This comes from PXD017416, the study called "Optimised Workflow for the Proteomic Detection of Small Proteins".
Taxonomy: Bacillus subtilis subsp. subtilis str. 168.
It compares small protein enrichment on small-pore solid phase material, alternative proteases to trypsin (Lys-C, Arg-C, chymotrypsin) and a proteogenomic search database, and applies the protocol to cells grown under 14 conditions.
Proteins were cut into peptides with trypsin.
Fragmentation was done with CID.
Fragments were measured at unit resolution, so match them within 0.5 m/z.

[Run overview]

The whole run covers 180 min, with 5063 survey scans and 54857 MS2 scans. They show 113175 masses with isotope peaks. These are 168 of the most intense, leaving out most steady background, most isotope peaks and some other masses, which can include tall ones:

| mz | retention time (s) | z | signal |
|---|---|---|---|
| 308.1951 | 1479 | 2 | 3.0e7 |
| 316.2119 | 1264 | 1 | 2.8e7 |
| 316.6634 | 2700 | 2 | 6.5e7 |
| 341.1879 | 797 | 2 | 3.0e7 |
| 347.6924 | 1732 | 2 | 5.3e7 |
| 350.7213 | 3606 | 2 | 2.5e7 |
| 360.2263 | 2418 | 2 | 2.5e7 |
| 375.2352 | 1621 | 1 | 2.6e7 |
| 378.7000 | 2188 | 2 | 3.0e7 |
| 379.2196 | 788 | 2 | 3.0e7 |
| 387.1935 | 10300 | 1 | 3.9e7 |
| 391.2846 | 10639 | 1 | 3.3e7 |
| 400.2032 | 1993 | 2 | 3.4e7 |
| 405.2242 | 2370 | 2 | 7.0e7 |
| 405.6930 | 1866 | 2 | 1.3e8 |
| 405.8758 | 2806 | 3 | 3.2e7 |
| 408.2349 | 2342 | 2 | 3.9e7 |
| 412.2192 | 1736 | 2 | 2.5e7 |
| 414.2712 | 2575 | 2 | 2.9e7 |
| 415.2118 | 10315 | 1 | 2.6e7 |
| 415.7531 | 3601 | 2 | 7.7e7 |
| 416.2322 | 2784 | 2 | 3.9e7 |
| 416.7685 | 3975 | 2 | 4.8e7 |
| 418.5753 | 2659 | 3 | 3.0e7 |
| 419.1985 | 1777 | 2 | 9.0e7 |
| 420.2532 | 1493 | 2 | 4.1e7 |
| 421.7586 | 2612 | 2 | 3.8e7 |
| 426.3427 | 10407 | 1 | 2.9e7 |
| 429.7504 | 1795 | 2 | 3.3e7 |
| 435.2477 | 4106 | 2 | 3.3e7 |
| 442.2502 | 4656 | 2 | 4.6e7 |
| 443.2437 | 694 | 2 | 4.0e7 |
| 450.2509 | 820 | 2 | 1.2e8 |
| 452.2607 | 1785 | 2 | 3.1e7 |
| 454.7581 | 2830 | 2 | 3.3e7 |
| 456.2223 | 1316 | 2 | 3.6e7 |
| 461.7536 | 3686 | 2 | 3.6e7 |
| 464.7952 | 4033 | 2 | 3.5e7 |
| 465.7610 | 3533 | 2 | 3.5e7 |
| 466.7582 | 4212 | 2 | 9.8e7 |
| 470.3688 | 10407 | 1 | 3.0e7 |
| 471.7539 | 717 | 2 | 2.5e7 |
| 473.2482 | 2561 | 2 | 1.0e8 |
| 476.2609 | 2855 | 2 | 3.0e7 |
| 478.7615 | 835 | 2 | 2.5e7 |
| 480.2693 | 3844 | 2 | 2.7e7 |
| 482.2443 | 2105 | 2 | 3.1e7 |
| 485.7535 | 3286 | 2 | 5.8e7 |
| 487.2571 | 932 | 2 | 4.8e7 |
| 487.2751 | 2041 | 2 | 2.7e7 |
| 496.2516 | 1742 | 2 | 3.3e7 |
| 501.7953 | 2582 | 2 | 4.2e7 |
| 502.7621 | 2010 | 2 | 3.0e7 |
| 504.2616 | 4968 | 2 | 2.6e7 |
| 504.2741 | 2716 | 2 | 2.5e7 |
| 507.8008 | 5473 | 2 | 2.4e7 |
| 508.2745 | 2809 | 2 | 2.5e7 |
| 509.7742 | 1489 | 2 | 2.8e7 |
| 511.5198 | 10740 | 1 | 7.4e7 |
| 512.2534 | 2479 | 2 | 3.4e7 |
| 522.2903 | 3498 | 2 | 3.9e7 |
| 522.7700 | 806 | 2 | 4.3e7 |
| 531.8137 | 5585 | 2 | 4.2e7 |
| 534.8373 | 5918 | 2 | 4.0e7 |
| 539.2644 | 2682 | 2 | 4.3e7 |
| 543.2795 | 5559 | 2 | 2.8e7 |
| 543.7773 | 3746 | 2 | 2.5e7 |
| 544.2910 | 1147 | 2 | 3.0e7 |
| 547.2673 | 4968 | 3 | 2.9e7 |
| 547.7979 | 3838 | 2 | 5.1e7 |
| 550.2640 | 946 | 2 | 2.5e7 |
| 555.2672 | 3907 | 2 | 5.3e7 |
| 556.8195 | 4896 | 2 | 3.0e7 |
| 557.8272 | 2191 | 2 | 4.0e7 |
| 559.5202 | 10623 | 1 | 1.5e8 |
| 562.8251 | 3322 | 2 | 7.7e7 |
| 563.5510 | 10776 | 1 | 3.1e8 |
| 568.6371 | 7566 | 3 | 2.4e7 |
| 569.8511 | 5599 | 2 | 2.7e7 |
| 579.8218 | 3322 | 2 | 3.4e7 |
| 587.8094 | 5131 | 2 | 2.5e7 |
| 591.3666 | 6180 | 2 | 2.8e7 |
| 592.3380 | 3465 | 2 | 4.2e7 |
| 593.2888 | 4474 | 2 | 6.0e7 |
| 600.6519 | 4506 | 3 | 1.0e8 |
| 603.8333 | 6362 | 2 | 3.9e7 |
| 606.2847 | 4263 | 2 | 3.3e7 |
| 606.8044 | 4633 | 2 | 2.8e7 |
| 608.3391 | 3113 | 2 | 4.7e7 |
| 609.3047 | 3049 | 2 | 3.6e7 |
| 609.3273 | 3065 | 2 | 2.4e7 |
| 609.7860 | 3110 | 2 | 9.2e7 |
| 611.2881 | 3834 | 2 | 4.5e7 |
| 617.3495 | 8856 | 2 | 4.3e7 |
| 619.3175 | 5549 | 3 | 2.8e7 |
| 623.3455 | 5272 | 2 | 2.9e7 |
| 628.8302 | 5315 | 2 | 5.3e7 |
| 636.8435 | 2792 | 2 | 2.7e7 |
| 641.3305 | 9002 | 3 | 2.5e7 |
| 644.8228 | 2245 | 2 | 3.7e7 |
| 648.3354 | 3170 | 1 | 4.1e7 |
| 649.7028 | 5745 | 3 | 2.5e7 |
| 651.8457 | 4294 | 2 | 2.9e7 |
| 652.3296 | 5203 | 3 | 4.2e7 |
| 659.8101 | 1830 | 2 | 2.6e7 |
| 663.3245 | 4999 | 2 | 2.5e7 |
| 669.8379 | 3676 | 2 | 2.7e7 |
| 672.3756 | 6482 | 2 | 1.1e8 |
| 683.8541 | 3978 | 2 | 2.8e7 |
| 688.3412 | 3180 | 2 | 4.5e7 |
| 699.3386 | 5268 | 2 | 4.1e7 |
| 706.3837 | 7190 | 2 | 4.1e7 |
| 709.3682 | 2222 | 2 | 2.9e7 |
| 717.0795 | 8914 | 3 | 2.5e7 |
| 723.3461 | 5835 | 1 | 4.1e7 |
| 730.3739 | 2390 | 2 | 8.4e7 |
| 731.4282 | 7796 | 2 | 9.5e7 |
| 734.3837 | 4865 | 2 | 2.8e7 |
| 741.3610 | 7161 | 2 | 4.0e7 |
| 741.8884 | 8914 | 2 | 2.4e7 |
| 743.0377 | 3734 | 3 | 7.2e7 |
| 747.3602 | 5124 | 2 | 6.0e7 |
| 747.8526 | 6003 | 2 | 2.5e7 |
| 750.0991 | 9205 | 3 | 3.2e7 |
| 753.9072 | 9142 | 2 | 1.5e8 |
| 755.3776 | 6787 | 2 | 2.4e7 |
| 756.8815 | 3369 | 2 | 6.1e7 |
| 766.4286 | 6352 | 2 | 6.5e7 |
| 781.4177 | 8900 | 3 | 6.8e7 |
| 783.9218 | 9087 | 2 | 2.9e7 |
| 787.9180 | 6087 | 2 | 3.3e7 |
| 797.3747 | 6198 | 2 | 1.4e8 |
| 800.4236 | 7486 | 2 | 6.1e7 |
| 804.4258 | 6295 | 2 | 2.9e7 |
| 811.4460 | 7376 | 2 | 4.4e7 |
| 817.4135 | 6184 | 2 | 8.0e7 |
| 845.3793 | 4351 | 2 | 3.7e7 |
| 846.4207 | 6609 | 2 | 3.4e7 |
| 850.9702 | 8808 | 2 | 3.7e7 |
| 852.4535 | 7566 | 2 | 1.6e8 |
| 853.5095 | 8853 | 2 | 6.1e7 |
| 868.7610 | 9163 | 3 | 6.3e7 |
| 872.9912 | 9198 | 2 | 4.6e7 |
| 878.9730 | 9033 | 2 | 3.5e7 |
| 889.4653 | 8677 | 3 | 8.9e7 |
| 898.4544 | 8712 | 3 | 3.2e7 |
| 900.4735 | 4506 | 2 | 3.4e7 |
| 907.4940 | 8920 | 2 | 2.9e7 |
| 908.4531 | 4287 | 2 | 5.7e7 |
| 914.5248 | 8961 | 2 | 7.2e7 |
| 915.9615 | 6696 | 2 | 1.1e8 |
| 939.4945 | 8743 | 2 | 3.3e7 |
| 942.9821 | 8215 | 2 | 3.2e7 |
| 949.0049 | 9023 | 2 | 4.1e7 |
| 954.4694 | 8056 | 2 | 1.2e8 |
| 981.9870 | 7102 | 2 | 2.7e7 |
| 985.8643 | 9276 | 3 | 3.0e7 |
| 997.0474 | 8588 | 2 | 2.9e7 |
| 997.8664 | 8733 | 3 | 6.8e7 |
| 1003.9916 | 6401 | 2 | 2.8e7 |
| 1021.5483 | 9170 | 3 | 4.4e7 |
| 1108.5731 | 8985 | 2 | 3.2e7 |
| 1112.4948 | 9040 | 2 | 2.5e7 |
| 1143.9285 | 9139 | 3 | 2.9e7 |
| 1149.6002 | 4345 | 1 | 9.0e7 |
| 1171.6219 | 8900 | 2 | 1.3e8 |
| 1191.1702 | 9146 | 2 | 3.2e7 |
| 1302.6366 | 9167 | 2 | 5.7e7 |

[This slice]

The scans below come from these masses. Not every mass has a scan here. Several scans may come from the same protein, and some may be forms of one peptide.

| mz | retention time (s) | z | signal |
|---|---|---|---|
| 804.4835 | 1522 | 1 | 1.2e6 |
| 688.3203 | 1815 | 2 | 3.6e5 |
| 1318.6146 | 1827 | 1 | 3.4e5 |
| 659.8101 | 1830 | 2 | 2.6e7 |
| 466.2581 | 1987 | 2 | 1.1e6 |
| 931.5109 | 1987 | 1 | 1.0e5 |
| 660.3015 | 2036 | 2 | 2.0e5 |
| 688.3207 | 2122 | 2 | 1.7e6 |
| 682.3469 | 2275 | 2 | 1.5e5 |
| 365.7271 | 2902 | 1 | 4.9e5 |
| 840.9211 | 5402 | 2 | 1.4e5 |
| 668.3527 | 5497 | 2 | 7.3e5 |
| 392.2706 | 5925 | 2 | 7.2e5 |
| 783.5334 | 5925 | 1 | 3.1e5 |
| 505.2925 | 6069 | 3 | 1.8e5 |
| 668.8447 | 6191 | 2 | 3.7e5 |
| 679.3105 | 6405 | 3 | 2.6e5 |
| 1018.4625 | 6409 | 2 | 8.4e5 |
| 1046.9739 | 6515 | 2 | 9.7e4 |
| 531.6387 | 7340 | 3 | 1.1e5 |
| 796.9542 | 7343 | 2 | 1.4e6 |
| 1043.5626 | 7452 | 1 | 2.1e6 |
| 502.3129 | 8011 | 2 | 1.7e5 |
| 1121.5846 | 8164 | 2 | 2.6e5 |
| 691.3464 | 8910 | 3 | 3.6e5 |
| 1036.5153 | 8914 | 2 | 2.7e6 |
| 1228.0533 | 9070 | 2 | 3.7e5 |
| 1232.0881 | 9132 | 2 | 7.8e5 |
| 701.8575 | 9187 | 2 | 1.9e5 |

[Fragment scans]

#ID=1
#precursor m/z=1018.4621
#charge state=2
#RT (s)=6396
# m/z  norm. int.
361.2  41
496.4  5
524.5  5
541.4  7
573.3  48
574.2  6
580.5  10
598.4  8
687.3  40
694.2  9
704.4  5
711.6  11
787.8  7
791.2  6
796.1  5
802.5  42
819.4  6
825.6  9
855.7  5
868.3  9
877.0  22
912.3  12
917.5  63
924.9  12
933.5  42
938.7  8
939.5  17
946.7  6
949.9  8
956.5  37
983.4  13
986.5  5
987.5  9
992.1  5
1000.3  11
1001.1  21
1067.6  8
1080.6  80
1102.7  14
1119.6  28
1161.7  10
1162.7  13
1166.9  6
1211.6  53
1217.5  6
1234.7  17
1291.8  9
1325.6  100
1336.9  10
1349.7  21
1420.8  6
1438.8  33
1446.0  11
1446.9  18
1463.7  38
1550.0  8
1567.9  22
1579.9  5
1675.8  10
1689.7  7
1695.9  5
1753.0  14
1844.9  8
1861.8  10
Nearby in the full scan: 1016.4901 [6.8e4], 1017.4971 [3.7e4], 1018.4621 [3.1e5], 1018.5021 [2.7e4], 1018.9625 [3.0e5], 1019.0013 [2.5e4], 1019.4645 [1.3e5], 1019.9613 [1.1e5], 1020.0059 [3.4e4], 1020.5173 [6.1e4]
Peak assignments: 1325.6 y10; 1080.6 y8; 917.5 y7; 1211.6 y9; 573.3 y4; 802.5 y6; 933.5 y15(2+); 361.2 y2; 687.3 y5; 1463.7 b13; 956.5 b9; 1438.8 y11; 1119.6 b10; 877.0 y14(2+); 1567.9 y12; 1349.7 b12; 1446.9 b13-NH3; 1234.7 b11; 939.5 b9-NH3; 1753.0 y14; 1102.7 b10-NH3; 711.6 b7; 580.5 b6-H2O; 1861.8 b16; 1675.8 b15; 825.6 b8; 1844.9 b16-NH3; 598.4 b6; 938.7 b9-H2O; 1420.8 y11-H2O; 574.2 y4 iso1; 1217.5 b11-NH3; 1695.9 y13
Proposed peptides:
1) GIIGQEINMYDDNPDWR (0.99)

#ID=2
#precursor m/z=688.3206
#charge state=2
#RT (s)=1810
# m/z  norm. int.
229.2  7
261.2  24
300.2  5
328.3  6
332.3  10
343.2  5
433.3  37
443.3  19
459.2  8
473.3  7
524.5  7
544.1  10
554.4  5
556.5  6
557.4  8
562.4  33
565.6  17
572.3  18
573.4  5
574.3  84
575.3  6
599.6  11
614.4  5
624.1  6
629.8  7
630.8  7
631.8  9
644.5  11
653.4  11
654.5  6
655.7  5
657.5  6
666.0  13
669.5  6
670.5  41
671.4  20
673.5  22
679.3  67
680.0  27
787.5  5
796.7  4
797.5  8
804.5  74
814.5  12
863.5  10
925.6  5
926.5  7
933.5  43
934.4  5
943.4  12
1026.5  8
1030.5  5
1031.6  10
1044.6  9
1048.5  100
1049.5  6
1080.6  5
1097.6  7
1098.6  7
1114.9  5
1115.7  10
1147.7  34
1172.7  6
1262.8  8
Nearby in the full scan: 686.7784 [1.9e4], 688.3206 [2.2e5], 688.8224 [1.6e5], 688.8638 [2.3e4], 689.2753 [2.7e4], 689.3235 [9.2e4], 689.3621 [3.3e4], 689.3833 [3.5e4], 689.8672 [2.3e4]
Peak assignments: -
Proposed peptides: not identified

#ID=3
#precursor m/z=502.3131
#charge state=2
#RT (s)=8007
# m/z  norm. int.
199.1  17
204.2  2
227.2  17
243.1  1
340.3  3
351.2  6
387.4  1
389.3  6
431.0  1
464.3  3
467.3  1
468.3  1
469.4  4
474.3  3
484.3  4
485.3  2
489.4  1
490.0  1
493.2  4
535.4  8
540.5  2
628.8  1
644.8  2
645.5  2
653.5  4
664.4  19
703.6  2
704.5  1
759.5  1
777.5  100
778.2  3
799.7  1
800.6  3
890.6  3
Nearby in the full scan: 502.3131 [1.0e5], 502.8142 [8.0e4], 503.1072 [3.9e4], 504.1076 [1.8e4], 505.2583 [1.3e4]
Peak assignments: 777.5 y7; 664.4 y6; 227.2 b2; 199.1 a2; 535.4 y5; 389.3 y7(2+); 351.2 y3; 653.5 b6; 469.4 b4; 340.3 b3; 890.6 y8; 800.6 b7; 464.3 y4; 540.5 b5; 204.2 y2; 759.5 y7-H2O
Proposed peptides:
1) LLLEALFGK (0.99)

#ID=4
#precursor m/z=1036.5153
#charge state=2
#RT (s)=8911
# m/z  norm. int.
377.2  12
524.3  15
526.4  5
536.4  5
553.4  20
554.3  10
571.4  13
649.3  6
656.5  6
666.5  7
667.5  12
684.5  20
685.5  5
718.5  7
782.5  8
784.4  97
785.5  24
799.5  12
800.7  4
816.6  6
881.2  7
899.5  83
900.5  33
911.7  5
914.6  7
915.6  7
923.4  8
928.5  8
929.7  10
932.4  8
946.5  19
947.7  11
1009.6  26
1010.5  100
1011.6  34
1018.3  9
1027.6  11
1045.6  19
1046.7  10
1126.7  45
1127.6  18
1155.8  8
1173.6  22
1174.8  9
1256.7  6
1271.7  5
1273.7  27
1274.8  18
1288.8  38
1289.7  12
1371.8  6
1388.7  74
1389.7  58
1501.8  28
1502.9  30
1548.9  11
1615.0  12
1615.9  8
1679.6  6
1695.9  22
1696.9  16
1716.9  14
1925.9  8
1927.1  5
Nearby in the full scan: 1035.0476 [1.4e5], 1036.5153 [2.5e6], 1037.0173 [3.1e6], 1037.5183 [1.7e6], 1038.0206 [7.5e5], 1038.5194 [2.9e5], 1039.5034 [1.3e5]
Peak assignments: 1010.5 y8-NH3; 784.4 y6; 899.5 y7; 1388.7 y11; 1389.7 y11 iso1; 1126.7 y9; 1288.8 b11; 1011.6 y8-NH3 iso1; 900.5 y7 iso1; 1502.9 y12 iso1; 1501.8 y12; 1273.7 y10; 1009.6 y8-H2O; 785.5 y6 iso1; 1173.6 b10; 1695.9 b14; 684.5 b6; 553.4 b5-H2O; 1045.6 b9; 946.5 b8; 1127.6 y9 iso1; 1274.8 y10 iso1; 1696.9 b14 iso1; 524.3 y4; 571.4 b5; 377.2 y3; 799.5 b7; 1289.7 b11 iso1; 667.5 b6-NH3; 1615.0 y13; 1548.9 b13; 947.7 b8 iso1; 1046.7 b9 iso1; 1174.8 b10 iso1; 782.5 b7-NH3; 1615.9 y13 iso1; 928.5 b8-H2O; 1155.8 b10-H2O; 1925.9 b16; 666.5 b6-H2O; 1371.8 y11-NH3; 1256.7 y10-NH3; 656.5 a6; 1271.7 b11-NH3; 685.5 b6 iso1; 1927.1 b16 iso1
Proposed peptides:
1) NLETLIDFVQDPYFTEK (0.99)

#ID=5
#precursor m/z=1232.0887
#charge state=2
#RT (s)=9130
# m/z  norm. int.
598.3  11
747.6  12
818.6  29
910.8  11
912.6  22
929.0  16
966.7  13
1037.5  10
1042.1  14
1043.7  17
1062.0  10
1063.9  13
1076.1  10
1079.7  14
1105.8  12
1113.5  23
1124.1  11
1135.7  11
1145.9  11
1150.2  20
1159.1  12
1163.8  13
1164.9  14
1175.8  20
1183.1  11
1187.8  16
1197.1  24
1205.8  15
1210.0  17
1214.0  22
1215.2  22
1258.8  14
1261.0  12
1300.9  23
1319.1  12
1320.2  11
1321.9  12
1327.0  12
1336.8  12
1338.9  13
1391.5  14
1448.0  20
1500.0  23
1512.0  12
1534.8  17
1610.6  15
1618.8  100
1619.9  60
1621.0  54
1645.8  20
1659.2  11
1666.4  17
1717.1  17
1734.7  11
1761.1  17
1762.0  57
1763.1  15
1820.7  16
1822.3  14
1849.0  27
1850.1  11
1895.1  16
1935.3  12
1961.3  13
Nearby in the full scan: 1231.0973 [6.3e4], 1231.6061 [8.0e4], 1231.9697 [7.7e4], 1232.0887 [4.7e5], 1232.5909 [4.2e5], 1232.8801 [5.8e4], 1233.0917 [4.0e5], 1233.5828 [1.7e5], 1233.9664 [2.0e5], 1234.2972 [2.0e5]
Peak assignments: -
Proposed peptides: not identified

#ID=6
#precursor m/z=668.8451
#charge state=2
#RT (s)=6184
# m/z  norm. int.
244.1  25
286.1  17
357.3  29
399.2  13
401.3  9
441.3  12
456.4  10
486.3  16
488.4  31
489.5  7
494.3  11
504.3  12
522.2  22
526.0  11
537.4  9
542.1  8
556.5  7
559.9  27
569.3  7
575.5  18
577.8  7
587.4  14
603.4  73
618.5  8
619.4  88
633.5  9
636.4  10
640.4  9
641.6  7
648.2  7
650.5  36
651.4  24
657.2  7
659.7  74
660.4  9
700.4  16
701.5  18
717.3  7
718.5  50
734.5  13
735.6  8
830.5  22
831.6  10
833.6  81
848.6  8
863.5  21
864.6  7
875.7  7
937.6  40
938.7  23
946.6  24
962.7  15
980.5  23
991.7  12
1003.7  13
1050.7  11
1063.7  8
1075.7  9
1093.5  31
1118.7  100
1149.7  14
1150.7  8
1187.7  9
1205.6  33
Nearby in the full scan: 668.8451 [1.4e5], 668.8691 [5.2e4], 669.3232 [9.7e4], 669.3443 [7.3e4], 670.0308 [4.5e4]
Peak assignments: 1118.7 y10; 619.4 y5; 833.6 y7; 659.7 precursor-H2O(2+); 603.4 y11(2+); 718.5 y6; 1205.6 y11; 1093.5 b10; 357.3 y3; 559.9 y10(2+); 244.1 y2; 946.6 y8; 980.5 b9; 486.3 b5-H2O; 1003.7 y9; 504.3 b5; 456.4 y4; 1187.7 y11-H2O
Proposed peptides:
1) MSN[Deamidated]GLDVYVLPK (0.99)

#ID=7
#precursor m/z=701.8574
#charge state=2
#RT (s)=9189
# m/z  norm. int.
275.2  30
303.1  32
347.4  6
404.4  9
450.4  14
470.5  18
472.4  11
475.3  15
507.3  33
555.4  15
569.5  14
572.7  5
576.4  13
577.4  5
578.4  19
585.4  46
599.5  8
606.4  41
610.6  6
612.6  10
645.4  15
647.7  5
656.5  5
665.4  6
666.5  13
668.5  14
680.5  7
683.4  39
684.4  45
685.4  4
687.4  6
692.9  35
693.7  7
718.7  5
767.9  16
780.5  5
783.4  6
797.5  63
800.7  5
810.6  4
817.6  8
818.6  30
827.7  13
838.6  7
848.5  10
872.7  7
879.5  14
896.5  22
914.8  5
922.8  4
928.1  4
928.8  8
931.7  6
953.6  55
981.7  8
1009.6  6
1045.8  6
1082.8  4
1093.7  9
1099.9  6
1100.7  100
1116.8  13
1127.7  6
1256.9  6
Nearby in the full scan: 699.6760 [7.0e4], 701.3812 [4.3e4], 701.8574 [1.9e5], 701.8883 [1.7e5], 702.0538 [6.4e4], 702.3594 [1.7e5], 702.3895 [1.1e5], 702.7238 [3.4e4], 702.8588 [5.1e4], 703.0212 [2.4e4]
Peak assignments: 1100.7 y9; 797.5 y6; 953.6 y8; 684.4 y5; 606.4 b5; 692.9 precursor-H2O(2+); 507.3 b4; 303.1 b2; 275.2 a2; 896.5 y7; 578.4 a5; 555.4 y4; 450.4 b3; 879.5 y7-NH3; 848.5 b7; 1093.7 b9; 780.5 y6-NH3; 685.4 y5 iso1
Proposed peptides:
1) [Delta:H(2)C(2)]-LYFGVIENMYK (0.85)
2) other (0.15)

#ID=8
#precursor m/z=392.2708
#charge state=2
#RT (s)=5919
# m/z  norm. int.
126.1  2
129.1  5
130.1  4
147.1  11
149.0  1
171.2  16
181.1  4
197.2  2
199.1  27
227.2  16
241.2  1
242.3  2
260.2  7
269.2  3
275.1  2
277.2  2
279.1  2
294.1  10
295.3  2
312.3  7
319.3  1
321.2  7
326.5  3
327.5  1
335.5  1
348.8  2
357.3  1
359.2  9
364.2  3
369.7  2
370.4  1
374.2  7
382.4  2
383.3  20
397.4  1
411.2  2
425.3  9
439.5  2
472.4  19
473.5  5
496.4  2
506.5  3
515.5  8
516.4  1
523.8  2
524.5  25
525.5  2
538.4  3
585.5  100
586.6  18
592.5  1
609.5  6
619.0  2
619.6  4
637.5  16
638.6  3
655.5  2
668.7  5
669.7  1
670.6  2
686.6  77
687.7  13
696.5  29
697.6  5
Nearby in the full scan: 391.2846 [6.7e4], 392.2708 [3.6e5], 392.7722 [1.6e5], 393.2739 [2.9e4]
Peak assignments: 585.5 y5; 686.6 y6; 199.1 b2; 524.5 b5; 383.3 precursor-H2O(2+); 472.4 y4; 586.6 y5 iso1; 637.5 b6; 171.2 a2; 687.7 y6 iso1; 147.1 y1; 294.1 b3-H2O; 425.3 b4; 359.2 y3; 260.2 y2; 312.3 b3; 609.5 a6; 473.5 y4 iso1; 129.1 y1-H2O; 181.1 b2-H2O; 506.5 b5-H2O; 638.6 b6 iso1; 496.4 a5; 525.5 b5 iso1
Proposed peptides:
1) PTLLVLK (0.99)

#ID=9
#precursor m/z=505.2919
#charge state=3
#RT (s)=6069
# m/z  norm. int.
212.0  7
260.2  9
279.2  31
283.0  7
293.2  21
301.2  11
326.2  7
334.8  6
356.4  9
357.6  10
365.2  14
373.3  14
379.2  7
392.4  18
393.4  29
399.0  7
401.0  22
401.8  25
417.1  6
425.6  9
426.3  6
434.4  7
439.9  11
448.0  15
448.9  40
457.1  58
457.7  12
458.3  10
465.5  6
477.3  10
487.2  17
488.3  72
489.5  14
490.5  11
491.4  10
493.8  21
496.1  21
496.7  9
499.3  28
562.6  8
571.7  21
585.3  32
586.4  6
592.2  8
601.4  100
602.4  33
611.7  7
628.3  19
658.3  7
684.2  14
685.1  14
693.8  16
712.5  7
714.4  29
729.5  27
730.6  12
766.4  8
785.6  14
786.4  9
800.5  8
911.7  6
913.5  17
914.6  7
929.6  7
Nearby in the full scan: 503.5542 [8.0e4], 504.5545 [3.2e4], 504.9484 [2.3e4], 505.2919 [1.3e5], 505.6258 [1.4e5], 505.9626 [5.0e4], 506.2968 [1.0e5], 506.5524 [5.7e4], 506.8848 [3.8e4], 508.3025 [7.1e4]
Peak assignments: 601.4 y5; 488.3 y4; 457.1 b9(2+); 602.4 y5 iso1; 585.3 b6; 393.4 b8(2+); 499.3 precursor-H2O(3+); 729.5 y6; 913.5 b9; 489.5 y4 iso1; 365.2 y6(2+); 730.6 y6 iso1; 301.2 y5(2+); 712.5 y6-NH3; 929.6 y8; 914.6 b9 iso1; 465.5 y8(2+); 586.4 b6 iso1
Proposed peptides:
1) AGELITAEKIELAR (0.40)
2) other (0.60)

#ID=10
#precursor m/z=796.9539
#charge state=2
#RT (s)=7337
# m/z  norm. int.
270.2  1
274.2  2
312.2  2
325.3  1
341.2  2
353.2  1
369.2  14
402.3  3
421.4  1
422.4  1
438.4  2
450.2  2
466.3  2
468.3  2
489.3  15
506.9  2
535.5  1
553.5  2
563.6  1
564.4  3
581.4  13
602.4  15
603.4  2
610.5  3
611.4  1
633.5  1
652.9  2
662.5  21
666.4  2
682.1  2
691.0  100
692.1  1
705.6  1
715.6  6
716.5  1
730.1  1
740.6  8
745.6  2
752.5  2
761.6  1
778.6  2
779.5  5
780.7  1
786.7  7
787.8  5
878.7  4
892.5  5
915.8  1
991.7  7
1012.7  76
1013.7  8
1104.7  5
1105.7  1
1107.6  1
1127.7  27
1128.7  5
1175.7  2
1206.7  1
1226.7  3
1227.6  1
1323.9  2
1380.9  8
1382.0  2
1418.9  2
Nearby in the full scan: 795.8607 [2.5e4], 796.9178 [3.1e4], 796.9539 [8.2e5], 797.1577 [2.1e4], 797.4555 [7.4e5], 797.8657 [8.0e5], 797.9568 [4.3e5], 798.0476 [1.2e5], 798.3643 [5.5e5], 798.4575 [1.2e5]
Peak assignments: 691.0 y13(2+); 1012.7 y9; 1127.7 y10; 662.5 y12(2+); 602.4 y5; 489.3 y4; 581.4 b6; 740.6 y14(2+); 1380.9 y13; 1013.7 y9 iso1; 991.7 b10; 786.7 y7; 715.6 y6; 779.5 a8; 1128.7 y10 iso1; 1104.7 b11; 878.7 b9; 1226.7 y11; 402.3 y3; 466.3 b5; 1382.0 y13 iso1; 506.9 y9(2+); 1418.9 b14; 1323.9 y12; 274.2 y2; 603.4 y5 iso1; 1105.7 b11 iso1; 716.5 y6 iso1; 1227.6 y11 iso1
Proposed peptides:
1) IVGPVDPEAIISQVR (0.99)

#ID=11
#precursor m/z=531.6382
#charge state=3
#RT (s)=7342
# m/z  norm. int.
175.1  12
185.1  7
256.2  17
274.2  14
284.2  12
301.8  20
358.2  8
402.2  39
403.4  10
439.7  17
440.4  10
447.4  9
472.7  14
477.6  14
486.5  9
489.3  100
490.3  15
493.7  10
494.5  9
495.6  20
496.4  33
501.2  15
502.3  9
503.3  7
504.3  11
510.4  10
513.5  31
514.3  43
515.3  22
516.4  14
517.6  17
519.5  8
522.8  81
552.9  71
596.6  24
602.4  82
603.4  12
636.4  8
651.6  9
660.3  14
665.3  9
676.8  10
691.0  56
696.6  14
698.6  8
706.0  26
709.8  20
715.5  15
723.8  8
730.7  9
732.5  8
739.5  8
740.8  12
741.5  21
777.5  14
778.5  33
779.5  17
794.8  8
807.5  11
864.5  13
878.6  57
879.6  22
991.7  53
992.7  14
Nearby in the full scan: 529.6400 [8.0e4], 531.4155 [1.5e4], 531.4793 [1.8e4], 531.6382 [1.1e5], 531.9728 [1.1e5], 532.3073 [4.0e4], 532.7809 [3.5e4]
The same neutral mass as scan 10, in a different charge state and at about the same time. Recurring here: scan 10's b10, y2, y3, y4, y5, y6, y13(2+) and y14(2+).
Peak assignments: 489.3 y4; 602.4 y5; 552.9 b11(2+); 878.6 b9; 691.0 y13(2+); 991.7 b10; 402.2 y3; 496.4 b10(2+); 596.6 b12(2+); 879.6 b9 iso1; 301.8 y5(2+); 256.2 y2-H2O; 439.7 b9(2+); 715.5 y6; 490.3 y4 iso1; 992.7 b10 iso1; 274.2 y2; 175.1 y1; 740.8 y14(2+); 603.4 y5 iso1; 807.5 b8; 403.4 y3 iso1; 651.6 b13-H2O(2+)
Proposed peptides:
1) IVGPVDPEAIISQVR (0.99)

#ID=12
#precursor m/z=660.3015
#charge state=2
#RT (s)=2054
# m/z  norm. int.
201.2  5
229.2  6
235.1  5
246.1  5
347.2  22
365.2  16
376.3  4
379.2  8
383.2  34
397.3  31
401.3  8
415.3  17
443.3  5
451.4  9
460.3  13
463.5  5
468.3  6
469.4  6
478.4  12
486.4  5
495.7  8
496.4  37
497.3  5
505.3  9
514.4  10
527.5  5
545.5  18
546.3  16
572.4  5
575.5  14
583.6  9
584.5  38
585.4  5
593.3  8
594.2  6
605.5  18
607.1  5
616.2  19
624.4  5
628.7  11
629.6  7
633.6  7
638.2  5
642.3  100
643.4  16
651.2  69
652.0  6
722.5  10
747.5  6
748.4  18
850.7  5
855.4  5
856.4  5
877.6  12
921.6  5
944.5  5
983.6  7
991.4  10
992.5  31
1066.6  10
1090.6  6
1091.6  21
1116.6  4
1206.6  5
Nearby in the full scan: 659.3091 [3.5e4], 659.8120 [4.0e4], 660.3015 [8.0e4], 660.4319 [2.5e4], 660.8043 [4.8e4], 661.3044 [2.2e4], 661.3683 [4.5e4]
Peak assignments: 651.2 precursor-H2O(2+); 992.5 y9; 1091.6 y10; 748.4 y7; 415.3 a4; 877.6 y8; 505.3 y5; 229.2 b2; 944.5 b8; 201.2 a2; 572.4 b5; 443.3 b4; 1206.6 y11; 1116.6 b10; 376.3 y4
Proposed peptides:
1) IDVDEN[Deamidated]QETAGK (0.90)
2) IDVDENQ[Deamidated]ETAGK (0.05)
The site of the modification is ambiguous.

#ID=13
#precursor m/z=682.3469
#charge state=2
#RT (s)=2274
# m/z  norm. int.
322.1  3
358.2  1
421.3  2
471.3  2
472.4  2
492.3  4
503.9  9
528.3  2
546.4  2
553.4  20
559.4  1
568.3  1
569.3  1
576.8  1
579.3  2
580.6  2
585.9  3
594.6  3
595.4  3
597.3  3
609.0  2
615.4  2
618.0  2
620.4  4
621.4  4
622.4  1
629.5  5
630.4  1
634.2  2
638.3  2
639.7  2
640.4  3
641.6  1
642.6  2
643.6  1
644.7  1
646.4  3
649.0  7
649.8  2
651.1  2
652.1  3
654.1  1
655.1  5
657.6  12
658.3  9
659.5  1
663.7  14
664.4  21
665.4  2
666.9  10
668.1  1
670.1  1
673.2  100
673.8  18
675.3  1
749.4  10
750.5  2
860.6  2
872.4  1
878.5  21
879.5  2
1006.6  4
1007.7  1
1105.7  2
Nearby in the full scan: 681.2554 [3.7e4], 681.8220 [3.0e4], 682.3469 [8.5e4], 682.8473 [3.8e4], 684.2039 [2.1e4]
Peak assignments: 673.2 precursor-H2O(2+); 878.5 y7; 553.4 y9(2+); 749.4 y6; 503.9 y8(2+); 492.3 y4; 1006.6 y8; 621.4 y5; 597.3 b5-H2O; 322.1 y2; 879.5 y7 iso1; 618.0 y10(2+); 750.5 y6 iso1; 622.4 y5 iso1; 1007.7 y8 iso1
Proposed peptides:
1) EEVKEQEAVFR (0.99)

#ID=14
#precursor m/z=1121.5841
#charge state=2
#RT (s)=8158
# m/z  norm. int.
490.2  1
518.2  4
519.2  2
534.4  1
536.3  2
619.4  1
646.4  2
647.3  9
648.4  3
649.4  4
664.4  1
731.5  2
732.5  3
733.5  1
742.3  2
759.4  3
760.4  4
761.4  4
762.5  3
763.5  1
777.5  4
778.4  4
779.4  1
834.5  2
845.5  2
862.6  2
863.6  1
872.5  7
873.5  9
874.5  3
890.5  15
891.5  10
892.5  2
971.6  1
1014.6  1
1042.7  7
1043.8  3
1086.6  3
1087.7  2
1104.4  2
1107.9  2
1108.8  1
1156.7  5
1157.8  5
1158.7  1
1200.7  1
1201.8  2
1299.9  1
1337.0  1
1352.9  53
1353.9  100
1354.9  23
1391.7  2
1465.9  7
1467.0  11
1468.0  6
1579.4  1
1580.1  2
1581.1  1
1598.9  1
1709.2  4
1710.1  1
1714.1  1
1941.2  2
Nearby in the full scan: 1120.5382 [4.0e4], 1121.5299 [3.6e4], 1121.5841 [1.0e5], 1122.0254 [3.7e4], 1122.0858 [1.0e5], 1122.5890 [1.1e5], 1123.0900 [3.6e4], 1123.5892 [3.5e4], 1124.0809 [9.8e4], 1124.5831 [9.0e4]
Peak assignments: 1352.9 y13; 890.5 b8; 891.5 b8 iso1; 873.5 b8-NH3; 647.3 b6-NH3; 1465.9 y14; 872.5 b8-H2O; 1042.7 y10; 1156.7 y11; 760.4 b7-NH3; 518.2 b5-NH3; 777.5 b7; 648.4 b6-NH3 iso1; 1043.8 y10 iso1; 759.4 b7-H2O; 874.5 b8-NH3 iso1; 1086.6 b10; 862.6 a8; 731.5 y7; 1087.7 b10 iso1; 1200.7 b11
Proposed peptides:
1) QDAGYEIIPVNPTIDEALGVK (0.90)

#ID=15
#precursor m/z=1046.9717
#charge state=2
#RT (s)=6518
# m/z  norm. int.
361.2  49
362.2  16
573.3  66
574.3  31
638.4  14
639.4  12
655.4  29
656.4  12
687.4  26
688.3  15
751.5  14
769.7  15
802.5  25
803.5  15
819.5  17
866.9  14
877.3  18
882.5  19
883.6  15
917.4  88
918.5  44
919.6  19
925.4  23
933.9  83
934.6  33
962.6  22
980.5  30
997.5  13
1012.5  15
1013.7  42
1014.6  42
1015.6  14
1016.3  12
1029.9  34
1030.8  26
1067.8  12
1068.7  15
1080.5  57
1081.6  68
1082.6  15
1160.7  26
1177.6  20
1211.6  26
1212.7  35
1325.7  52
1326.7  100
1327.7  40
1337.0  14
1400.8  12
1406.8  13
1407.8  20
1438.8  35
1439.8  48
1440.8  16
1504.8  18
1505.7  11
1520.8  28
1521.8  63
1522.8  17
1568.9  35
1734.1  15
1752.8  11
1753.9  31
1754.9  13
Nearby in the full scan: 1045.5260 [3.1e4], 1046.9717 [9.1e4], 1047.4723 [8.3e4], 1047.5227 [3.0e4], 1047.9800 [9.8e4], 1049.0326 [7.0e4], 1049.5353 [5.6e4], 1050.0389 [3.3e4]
Relative to scan 1, this peptide measures about 57.02 Da heavier. Shared peaks include scan 1's y6, y7, y8, y9, y10, y11, y14 and y15(2+). Moved by the same mass: scan 1's b6 to 655.4, b8 to 882.5, b9 to 1013.7, b12 to 1406.8, b13 to 1520.8.
Peak assignments: 917.4 y7; 933.9 y15(2+); 573.3 y4; 1080.5 y8; 1325.7 y10; 361.2 y2; 918.5 y7 iso1; 1013.7 b9; 1438.8 y11; 574.3 y4 iso1; 655.4 b6; 1520.8 b13; 1211.6 y9; 687.4 y5; 802.5 y6; 882.5 b8; 362.2 y2 iso1; 803.5 y6 iso1; 688.3 y5 iso1; 638.4 b6-NH3; 751.5 b7-NH3; 1406.8 b12; 656.4 b6 iso1; 1752.8 y14
Proposed peptides:
1) [Carbamidomethyl]-GIIGQEINMYDDNPDWR (0.60)
2) other (0.40)

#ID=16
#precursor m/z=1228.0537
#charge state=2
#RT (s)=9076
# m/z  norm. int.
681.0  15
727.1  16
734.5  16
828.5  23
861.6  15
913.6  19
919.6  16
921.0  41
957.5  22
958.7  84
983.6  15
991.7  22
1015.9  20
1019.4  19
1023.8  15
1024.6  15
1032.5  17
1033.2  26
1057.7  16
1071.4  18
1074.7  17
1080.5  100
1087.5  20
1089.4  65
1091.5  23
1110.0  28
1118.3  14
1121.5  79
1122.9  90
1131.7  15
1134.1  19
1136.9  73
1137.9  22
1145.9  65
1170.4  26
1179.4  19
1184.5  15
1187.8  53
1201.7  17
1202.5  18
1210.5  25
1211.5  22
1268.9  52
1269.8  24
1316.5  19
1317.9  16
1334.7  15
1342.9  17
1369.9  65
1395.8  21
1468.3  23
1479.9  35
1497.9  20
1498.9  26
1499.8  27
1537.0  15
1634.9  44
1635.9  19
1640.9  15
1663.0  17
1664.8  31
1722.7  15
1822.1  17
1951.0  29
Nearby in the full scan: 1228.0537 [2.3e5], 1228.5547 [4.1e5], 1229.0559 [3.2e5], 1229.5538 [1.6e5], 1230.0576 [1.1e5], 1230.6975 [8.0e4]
Peak assignments: 958.7 y8; 1145.9 b18(2+); 1369.9 y11; 1089.4 b17(2+); 1187.8 b9; 1268.9 y10; 1634.9 b12; 1951.0 y15; 1499.8 y12 iso1; 1498.9 y12; 1269.8 y10 iso1; 957.5 b7; 1497.9 b11; 1635.9 b12 iso1; 1032.5 b16(2+); 1822.1 y14; 1057.7 y16(2+); 1334.7 b10
Proposed peptides:
1) DLLYEC[Carbamidomethyl]YETFYHPSNMLLF (0.99)

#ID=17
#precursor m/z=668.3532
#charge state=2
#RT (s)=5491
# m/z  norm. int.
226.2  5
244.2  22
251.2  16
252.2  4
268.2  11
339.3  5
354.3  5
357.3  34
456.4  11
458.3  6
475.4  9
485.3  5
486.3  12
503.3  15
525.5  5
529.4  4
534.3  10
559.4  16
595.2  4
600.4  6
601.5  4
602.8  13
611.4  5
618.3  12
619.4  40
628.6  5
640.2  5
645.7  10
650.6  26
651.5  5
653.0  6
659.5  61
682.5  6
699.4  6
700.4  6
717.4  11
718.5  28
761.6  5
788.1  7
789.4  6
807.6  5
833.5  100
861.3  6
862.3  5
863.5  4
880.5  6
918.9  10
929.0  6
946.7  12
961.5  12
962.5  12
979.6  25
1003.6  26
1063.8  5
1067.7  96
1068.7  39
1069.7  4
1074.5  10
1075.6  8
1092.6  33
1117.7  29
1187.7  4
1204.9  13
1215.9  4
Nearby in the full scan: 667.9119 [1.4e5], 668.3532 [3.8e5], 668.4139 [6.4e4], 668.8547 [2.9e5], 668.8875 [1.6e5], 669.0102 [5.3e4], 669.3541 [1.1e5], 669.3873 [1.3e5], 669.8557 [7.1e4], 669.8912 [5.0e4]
Against scan 6, this peptide measures about 0.98 Da lighter. Recurring here: scan 6's y2, y3, y4, y5, y6, y7, y8 and y9.
Peak assignments: 833.5 y7; 659.5 precursor-H2O(2+); 619.4 y5; 357.3 y3; 1092.6 b10; 1117.7 y10; 718.5 y6; 1003.6 y9; 979.6 b9; 244.2 y2; 559.4 y10(2+); 503.3 b5; 1204.9 y11; 602.8 y11(2+); 618.3 b6; 961.5 b9-H2O; 946.7 y8; 486.3 b5-NH3; 456.4 y4; 717.4 b7; 1074.5 b10-H2O; 880.5 b8; 600.4 b6-H2O; 699.4 b7-H2O; 485.3 b5-H2O; 339.3 y3-H2O; 226.2 y2-H2O; 1187.7 y11-NH3
Proposed peptides:
1) MSNGLDVYVLPK (0.99)

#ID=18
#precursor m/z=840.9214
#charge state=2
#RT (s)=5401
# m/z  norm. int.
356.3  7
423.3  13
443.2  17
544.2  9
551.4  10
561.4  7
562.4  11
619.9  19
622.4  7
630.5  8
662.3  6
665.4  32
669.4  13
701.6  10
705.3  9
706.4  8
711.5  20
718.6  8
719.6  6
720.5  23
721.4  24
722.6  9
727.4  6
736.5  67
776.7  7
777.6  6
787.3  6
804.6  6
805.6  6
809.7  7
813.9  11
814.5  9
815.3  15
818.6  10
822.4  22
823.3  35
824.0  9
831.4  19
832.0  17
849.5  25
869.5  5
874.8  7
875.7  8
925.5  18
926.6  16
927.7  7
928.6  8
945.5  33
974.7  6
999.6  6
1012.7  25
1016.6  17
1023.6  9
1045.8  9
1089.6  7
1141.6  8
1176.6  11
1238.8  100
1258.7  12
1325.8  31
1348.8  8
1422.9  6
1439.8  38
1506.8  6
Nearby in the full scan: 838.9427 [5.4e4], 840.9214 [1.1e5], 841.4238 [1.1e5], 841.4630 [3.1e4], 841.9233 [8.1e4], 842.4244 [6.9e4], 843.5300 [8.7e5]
Peak assignments: 1238.8 y10; 736.5 y6; 1439.8 y12; 945.5 b8; 665.4 y5; 1325.8 y11; 1012.7 y8; 849.5 y7; 720.5 y12(2+); 711.5 y12-H2O(2+); 619.9 y10(2+); 1016.6 b9; 443.2 b4; 832.0 precursor-H2O(2+); 669.4 b6; 423.3 y3; 1258.7 b11; 562.4 y9-H2O(2+); 551.4 y4; 814.5 b7-H2O; 1141.6 y9; 718.6 y6-H2O; 356.3 b3; 1506.8 b13; 999.6 b9-NH3
Proposed peptides:
1) [Carbamidomethyl]-ALNSPEYIANQFTR (0.70)
2) other (0.30)

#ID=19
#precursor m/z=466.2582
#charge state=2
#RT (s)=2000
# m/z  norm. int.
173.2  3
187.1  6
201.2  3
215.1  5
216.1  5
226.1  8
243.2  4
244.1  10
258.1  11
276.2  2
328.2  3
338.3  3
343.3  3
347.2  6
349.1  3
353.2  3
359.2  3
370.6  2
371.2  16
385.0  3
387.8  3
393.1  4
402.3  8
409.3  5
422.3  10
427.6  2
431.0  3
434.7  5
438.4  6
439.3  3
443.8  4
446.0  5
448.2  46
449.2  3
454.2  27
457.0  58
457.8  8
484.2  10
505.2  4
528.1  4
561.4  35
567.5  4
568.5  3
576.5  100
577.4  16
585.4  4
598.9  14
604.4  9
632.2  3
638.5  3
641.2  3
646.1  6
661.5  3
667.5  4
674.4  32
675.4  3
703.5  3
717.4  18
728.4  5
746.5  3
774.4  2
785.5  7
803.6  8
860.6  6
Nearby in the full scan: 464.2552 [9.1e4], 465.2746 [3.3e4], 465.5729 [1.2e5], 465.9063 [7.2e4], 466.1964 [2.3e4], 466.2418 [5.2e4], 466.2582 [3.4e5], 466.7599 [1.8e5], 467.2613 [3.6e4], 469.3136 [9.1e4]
Peak assignments: 457.0 precursor-H2O(2+); 448.2 y4; 561.4 y5; 674.4 y6; 371.2 b4; 258.1 b3; 484.2 b5; 803.6 y7; 860.6 y8; 347.2 y3; 585.4 b6; 449.2 y4 iso1; 353.2 b4-H2O; 675.4 y6 iso1; 276.2 y2
Proposed peptides:
1) AGELITAEK (0.99)

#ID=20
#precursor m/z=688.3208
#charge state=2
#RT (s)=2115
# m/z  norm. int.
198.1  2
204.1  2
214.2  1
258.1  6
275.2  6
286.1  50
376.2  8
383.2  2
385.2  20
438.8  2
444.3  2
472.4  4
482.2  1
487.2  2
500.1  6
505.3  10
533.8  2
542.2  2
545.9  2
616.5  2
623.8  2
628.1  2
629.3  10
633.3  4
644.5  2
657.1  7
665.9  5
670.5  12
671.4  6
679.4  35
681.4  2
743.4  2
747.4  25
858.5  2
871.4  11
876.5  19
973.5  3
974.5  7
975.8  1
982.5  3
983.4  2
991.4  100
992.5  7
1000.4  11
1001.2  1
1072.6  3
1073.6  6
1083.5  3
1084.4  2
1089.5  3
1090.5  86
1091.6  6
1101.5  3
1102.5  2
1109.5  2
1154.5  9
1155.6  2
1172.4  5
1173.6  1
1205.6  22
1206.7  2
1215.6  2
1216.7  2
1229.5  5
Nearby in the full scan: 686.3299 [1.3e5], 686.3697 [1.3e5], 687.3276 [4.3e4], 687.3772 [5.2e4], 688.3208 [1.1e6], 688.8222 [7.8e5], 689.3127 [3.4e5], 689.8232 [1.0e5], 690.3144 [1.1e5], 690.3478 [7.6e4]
Against scan 12, the neutral mass is about 56.04 Da heavier. The peaks in common include that scan's y4 and y5. Moved by the same mass: that scan's b8 to 1000.4, b10 to 1172.4.
Peak assignments: 991.4 y9; 1090.5 y10; 286.1 b2; 679.4 precursor-H2O(2+); 747.4 y7; 1205.6 y11; 385.2 b3; 876.5 y8; 871.4 b7; 1000.4 b8; 505.3 y5; 629.3 b5; 1154.5 b10-H2O; 376.2 y4; 974.5 y9-NH3; 992.5 y9 iso1; 1091.6 y10 iso1; 275.2 y3; 1172.4 b10; 1229.5 b11; 633.3 y6; 1101.5 b9; 1083.5 b9-H2O; 982.5 b8-H2O; 973.5 y9-H2O; 1072.6 y10-H2O; 743.4 b6; 858.5 y8-H2O; 438.8 y8(2+); 1206.7 y11 iso1; 1155.6 b10-H2O iso1; 1102.5 b9 iso1; 1001.2 b8 iso1; 1173.6 b10 iso1
Proposed peptides:
1) [Carbamidomethyl]-IDVDENQETAGK (0.80)
2) other (0.20)

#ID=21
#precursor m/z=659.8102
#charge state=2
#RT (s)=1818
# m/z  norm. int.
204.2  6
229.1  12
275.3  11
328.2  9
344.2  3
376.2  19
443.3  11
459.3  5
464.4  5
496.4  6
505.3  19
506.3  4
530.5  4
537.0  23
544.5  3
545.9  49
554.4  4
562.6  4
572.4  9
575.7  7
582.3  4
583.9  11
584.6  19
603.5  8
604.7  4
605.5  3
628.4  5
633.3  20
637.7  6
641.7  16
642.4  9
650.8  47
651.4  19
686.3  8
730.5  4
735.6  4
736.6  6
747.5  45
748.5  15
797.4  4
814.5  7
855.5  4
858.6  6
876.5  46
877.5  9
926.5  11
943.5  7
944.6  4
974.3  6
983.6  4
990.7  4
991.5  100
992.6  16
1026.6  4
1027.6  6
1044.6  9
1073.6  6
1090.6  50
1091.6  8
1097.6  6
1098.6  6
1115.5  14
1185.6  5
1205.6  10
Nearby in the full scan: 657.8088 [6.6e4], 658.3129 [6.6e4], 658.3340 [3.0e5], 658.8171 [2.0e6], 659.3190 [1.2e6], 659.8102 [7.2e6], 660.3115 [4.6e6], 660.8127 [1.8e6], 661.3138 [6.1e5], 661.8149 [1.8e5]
Relative to scan 12, this peptide measures about 0.98 Da lighter. Recurring here: scan 12's b2, b4, b5, y4 and y5.
Peak assignments: 991.5 y9; 1090.6 y10; 545.9 y10(2+); 650.8 precursor-H2O(2+); 876.5 y8; 747.5 y7; 537.0 y10-H2O(2+); 633.3 y6; 505.3 y5; 376.2 y4; 992.6 y9 iso1; 748.5 y7 iso1; 1115.5 b10; 229.1 b2; 443.3 b4; 926.5 b8-NH3; 275.3 y3; 1205.6 y11; 877.5 y8 iso1; 1044.6 b9; 328.2 b3; 572.4 b5; 603.5 y11(2+); 1091.6 y10 iso1; 686.3 b6; 943.5 b8; 814.5 b7; 1097.6 b10-H2O; 496.4 y9(2+); 204.2 y2; 858.6 y8-H2O; 944.6 b8 iso1; 1026.6 b9-H2O; 797.4 b7-NH3; 554.4 b5-H2O; 730.5 y7-NH3; 506.3 y5 iso1; 544.5 a5
Proposed peptides:
1) IDVDENQETAGK (0.99)

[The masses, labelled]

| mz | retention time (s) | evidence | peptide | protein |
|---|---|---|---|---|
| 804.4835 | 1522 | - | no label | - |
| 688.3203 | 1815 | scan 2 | no label | - |
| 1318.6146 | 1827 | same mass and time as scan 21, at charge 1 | IDVDENQETAGK | trxA |
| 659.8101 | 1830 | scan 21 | IDVDENQETAGK | trxA |
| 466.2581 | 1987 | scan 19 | AGELITAEK | ymfH |
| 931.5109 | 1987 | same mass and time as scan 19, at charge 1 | AGELITAEK | ymfH |
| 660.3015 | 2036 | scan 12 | IDVDEN[Deamidated]QETAGK (site uncertain) | trxA |
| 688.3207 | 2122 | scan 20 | [Carbamidomethyl]-IDVDENQETAGK (uncertain) | trxA, if the peptide is right |
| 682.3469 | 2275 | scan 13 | EEVKEQEAVFR | ymfH |
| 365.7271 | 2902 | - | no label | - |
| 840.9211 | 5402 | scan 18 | [Carbamidomethyl]-ALNSPEYIANQFTR (uncertain) | ymfH, if the peptide is right |
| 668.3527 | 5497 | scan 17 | MSNGLDVYVLPK | ymfH |
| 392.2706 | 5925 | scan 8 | PTLLVLK | trxA |
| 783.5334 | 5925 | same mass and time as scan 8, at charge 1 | PTLLVLK | trxA |
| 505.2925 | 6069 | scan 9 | AGELITAEKIELAR (only a guess) | ymfH, if the peptide is right |
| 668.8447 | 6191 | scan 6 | MSN[Deamidated]GLDVYVLPK | ymfH |
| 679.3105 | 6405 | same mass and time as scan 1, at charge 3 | GIIGQEINMYDDNPDWR | ymfH |
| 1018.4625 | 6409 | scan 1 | GIIGQEINMYDDNPDWR | ymfH |
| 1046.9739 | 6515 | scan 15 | [Carbamidomethyl]-GIIGQEINMYDDNPDWR (uncertain) | ymfH, if the peptide is right |
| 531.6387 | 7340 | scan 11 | IVGPVDPEAIISQVR | ymfH |
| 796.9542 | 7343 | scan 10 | IVGPVDPEAIISQVR | ymfH |
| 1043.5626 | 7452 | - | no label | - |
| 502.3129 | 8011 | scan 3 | LLLEALFGK | ymfH |
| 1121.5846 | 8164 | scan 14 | QDAGYEIIPVNPTIDEALGVK | yneT |
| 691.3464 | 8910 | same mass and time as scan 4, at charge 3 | NLETLIDFVQDPYFTEK | ymfH |
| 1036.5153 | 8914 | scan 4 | NLETLIDFVQDPYFTEK | ymfH |
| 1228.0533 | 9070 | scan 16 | DLLYEC[Carbamidomethyl]YETFYHPSNMLLF | ymfH |
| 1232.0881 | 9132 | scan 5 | no label | - |
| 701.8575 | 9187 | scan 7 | [Delta:H(2)C(2)]-LYFGVIENMYK | ymfH |

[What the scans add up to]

- Scans 1, 3, 4, 6, 7, 10, 11, 13, 16, 17 and 19: 9 peptides of Uncharacterized zinc protease YmfH (ymfH, O31766). These scans cover residues 19-30, 115-131, 138-165, 186-219, 236-246, 285-293 and 347-355 of its 428 residues. Scans 9, 15 and 18 may belong here too.
- Scans 8, 12 and 21: 2 peptides of Thioredoxin (trxA, P14949). These scans cover residues 55-66 and 73-79 of its 104 residues. Scan 20 may belong here too.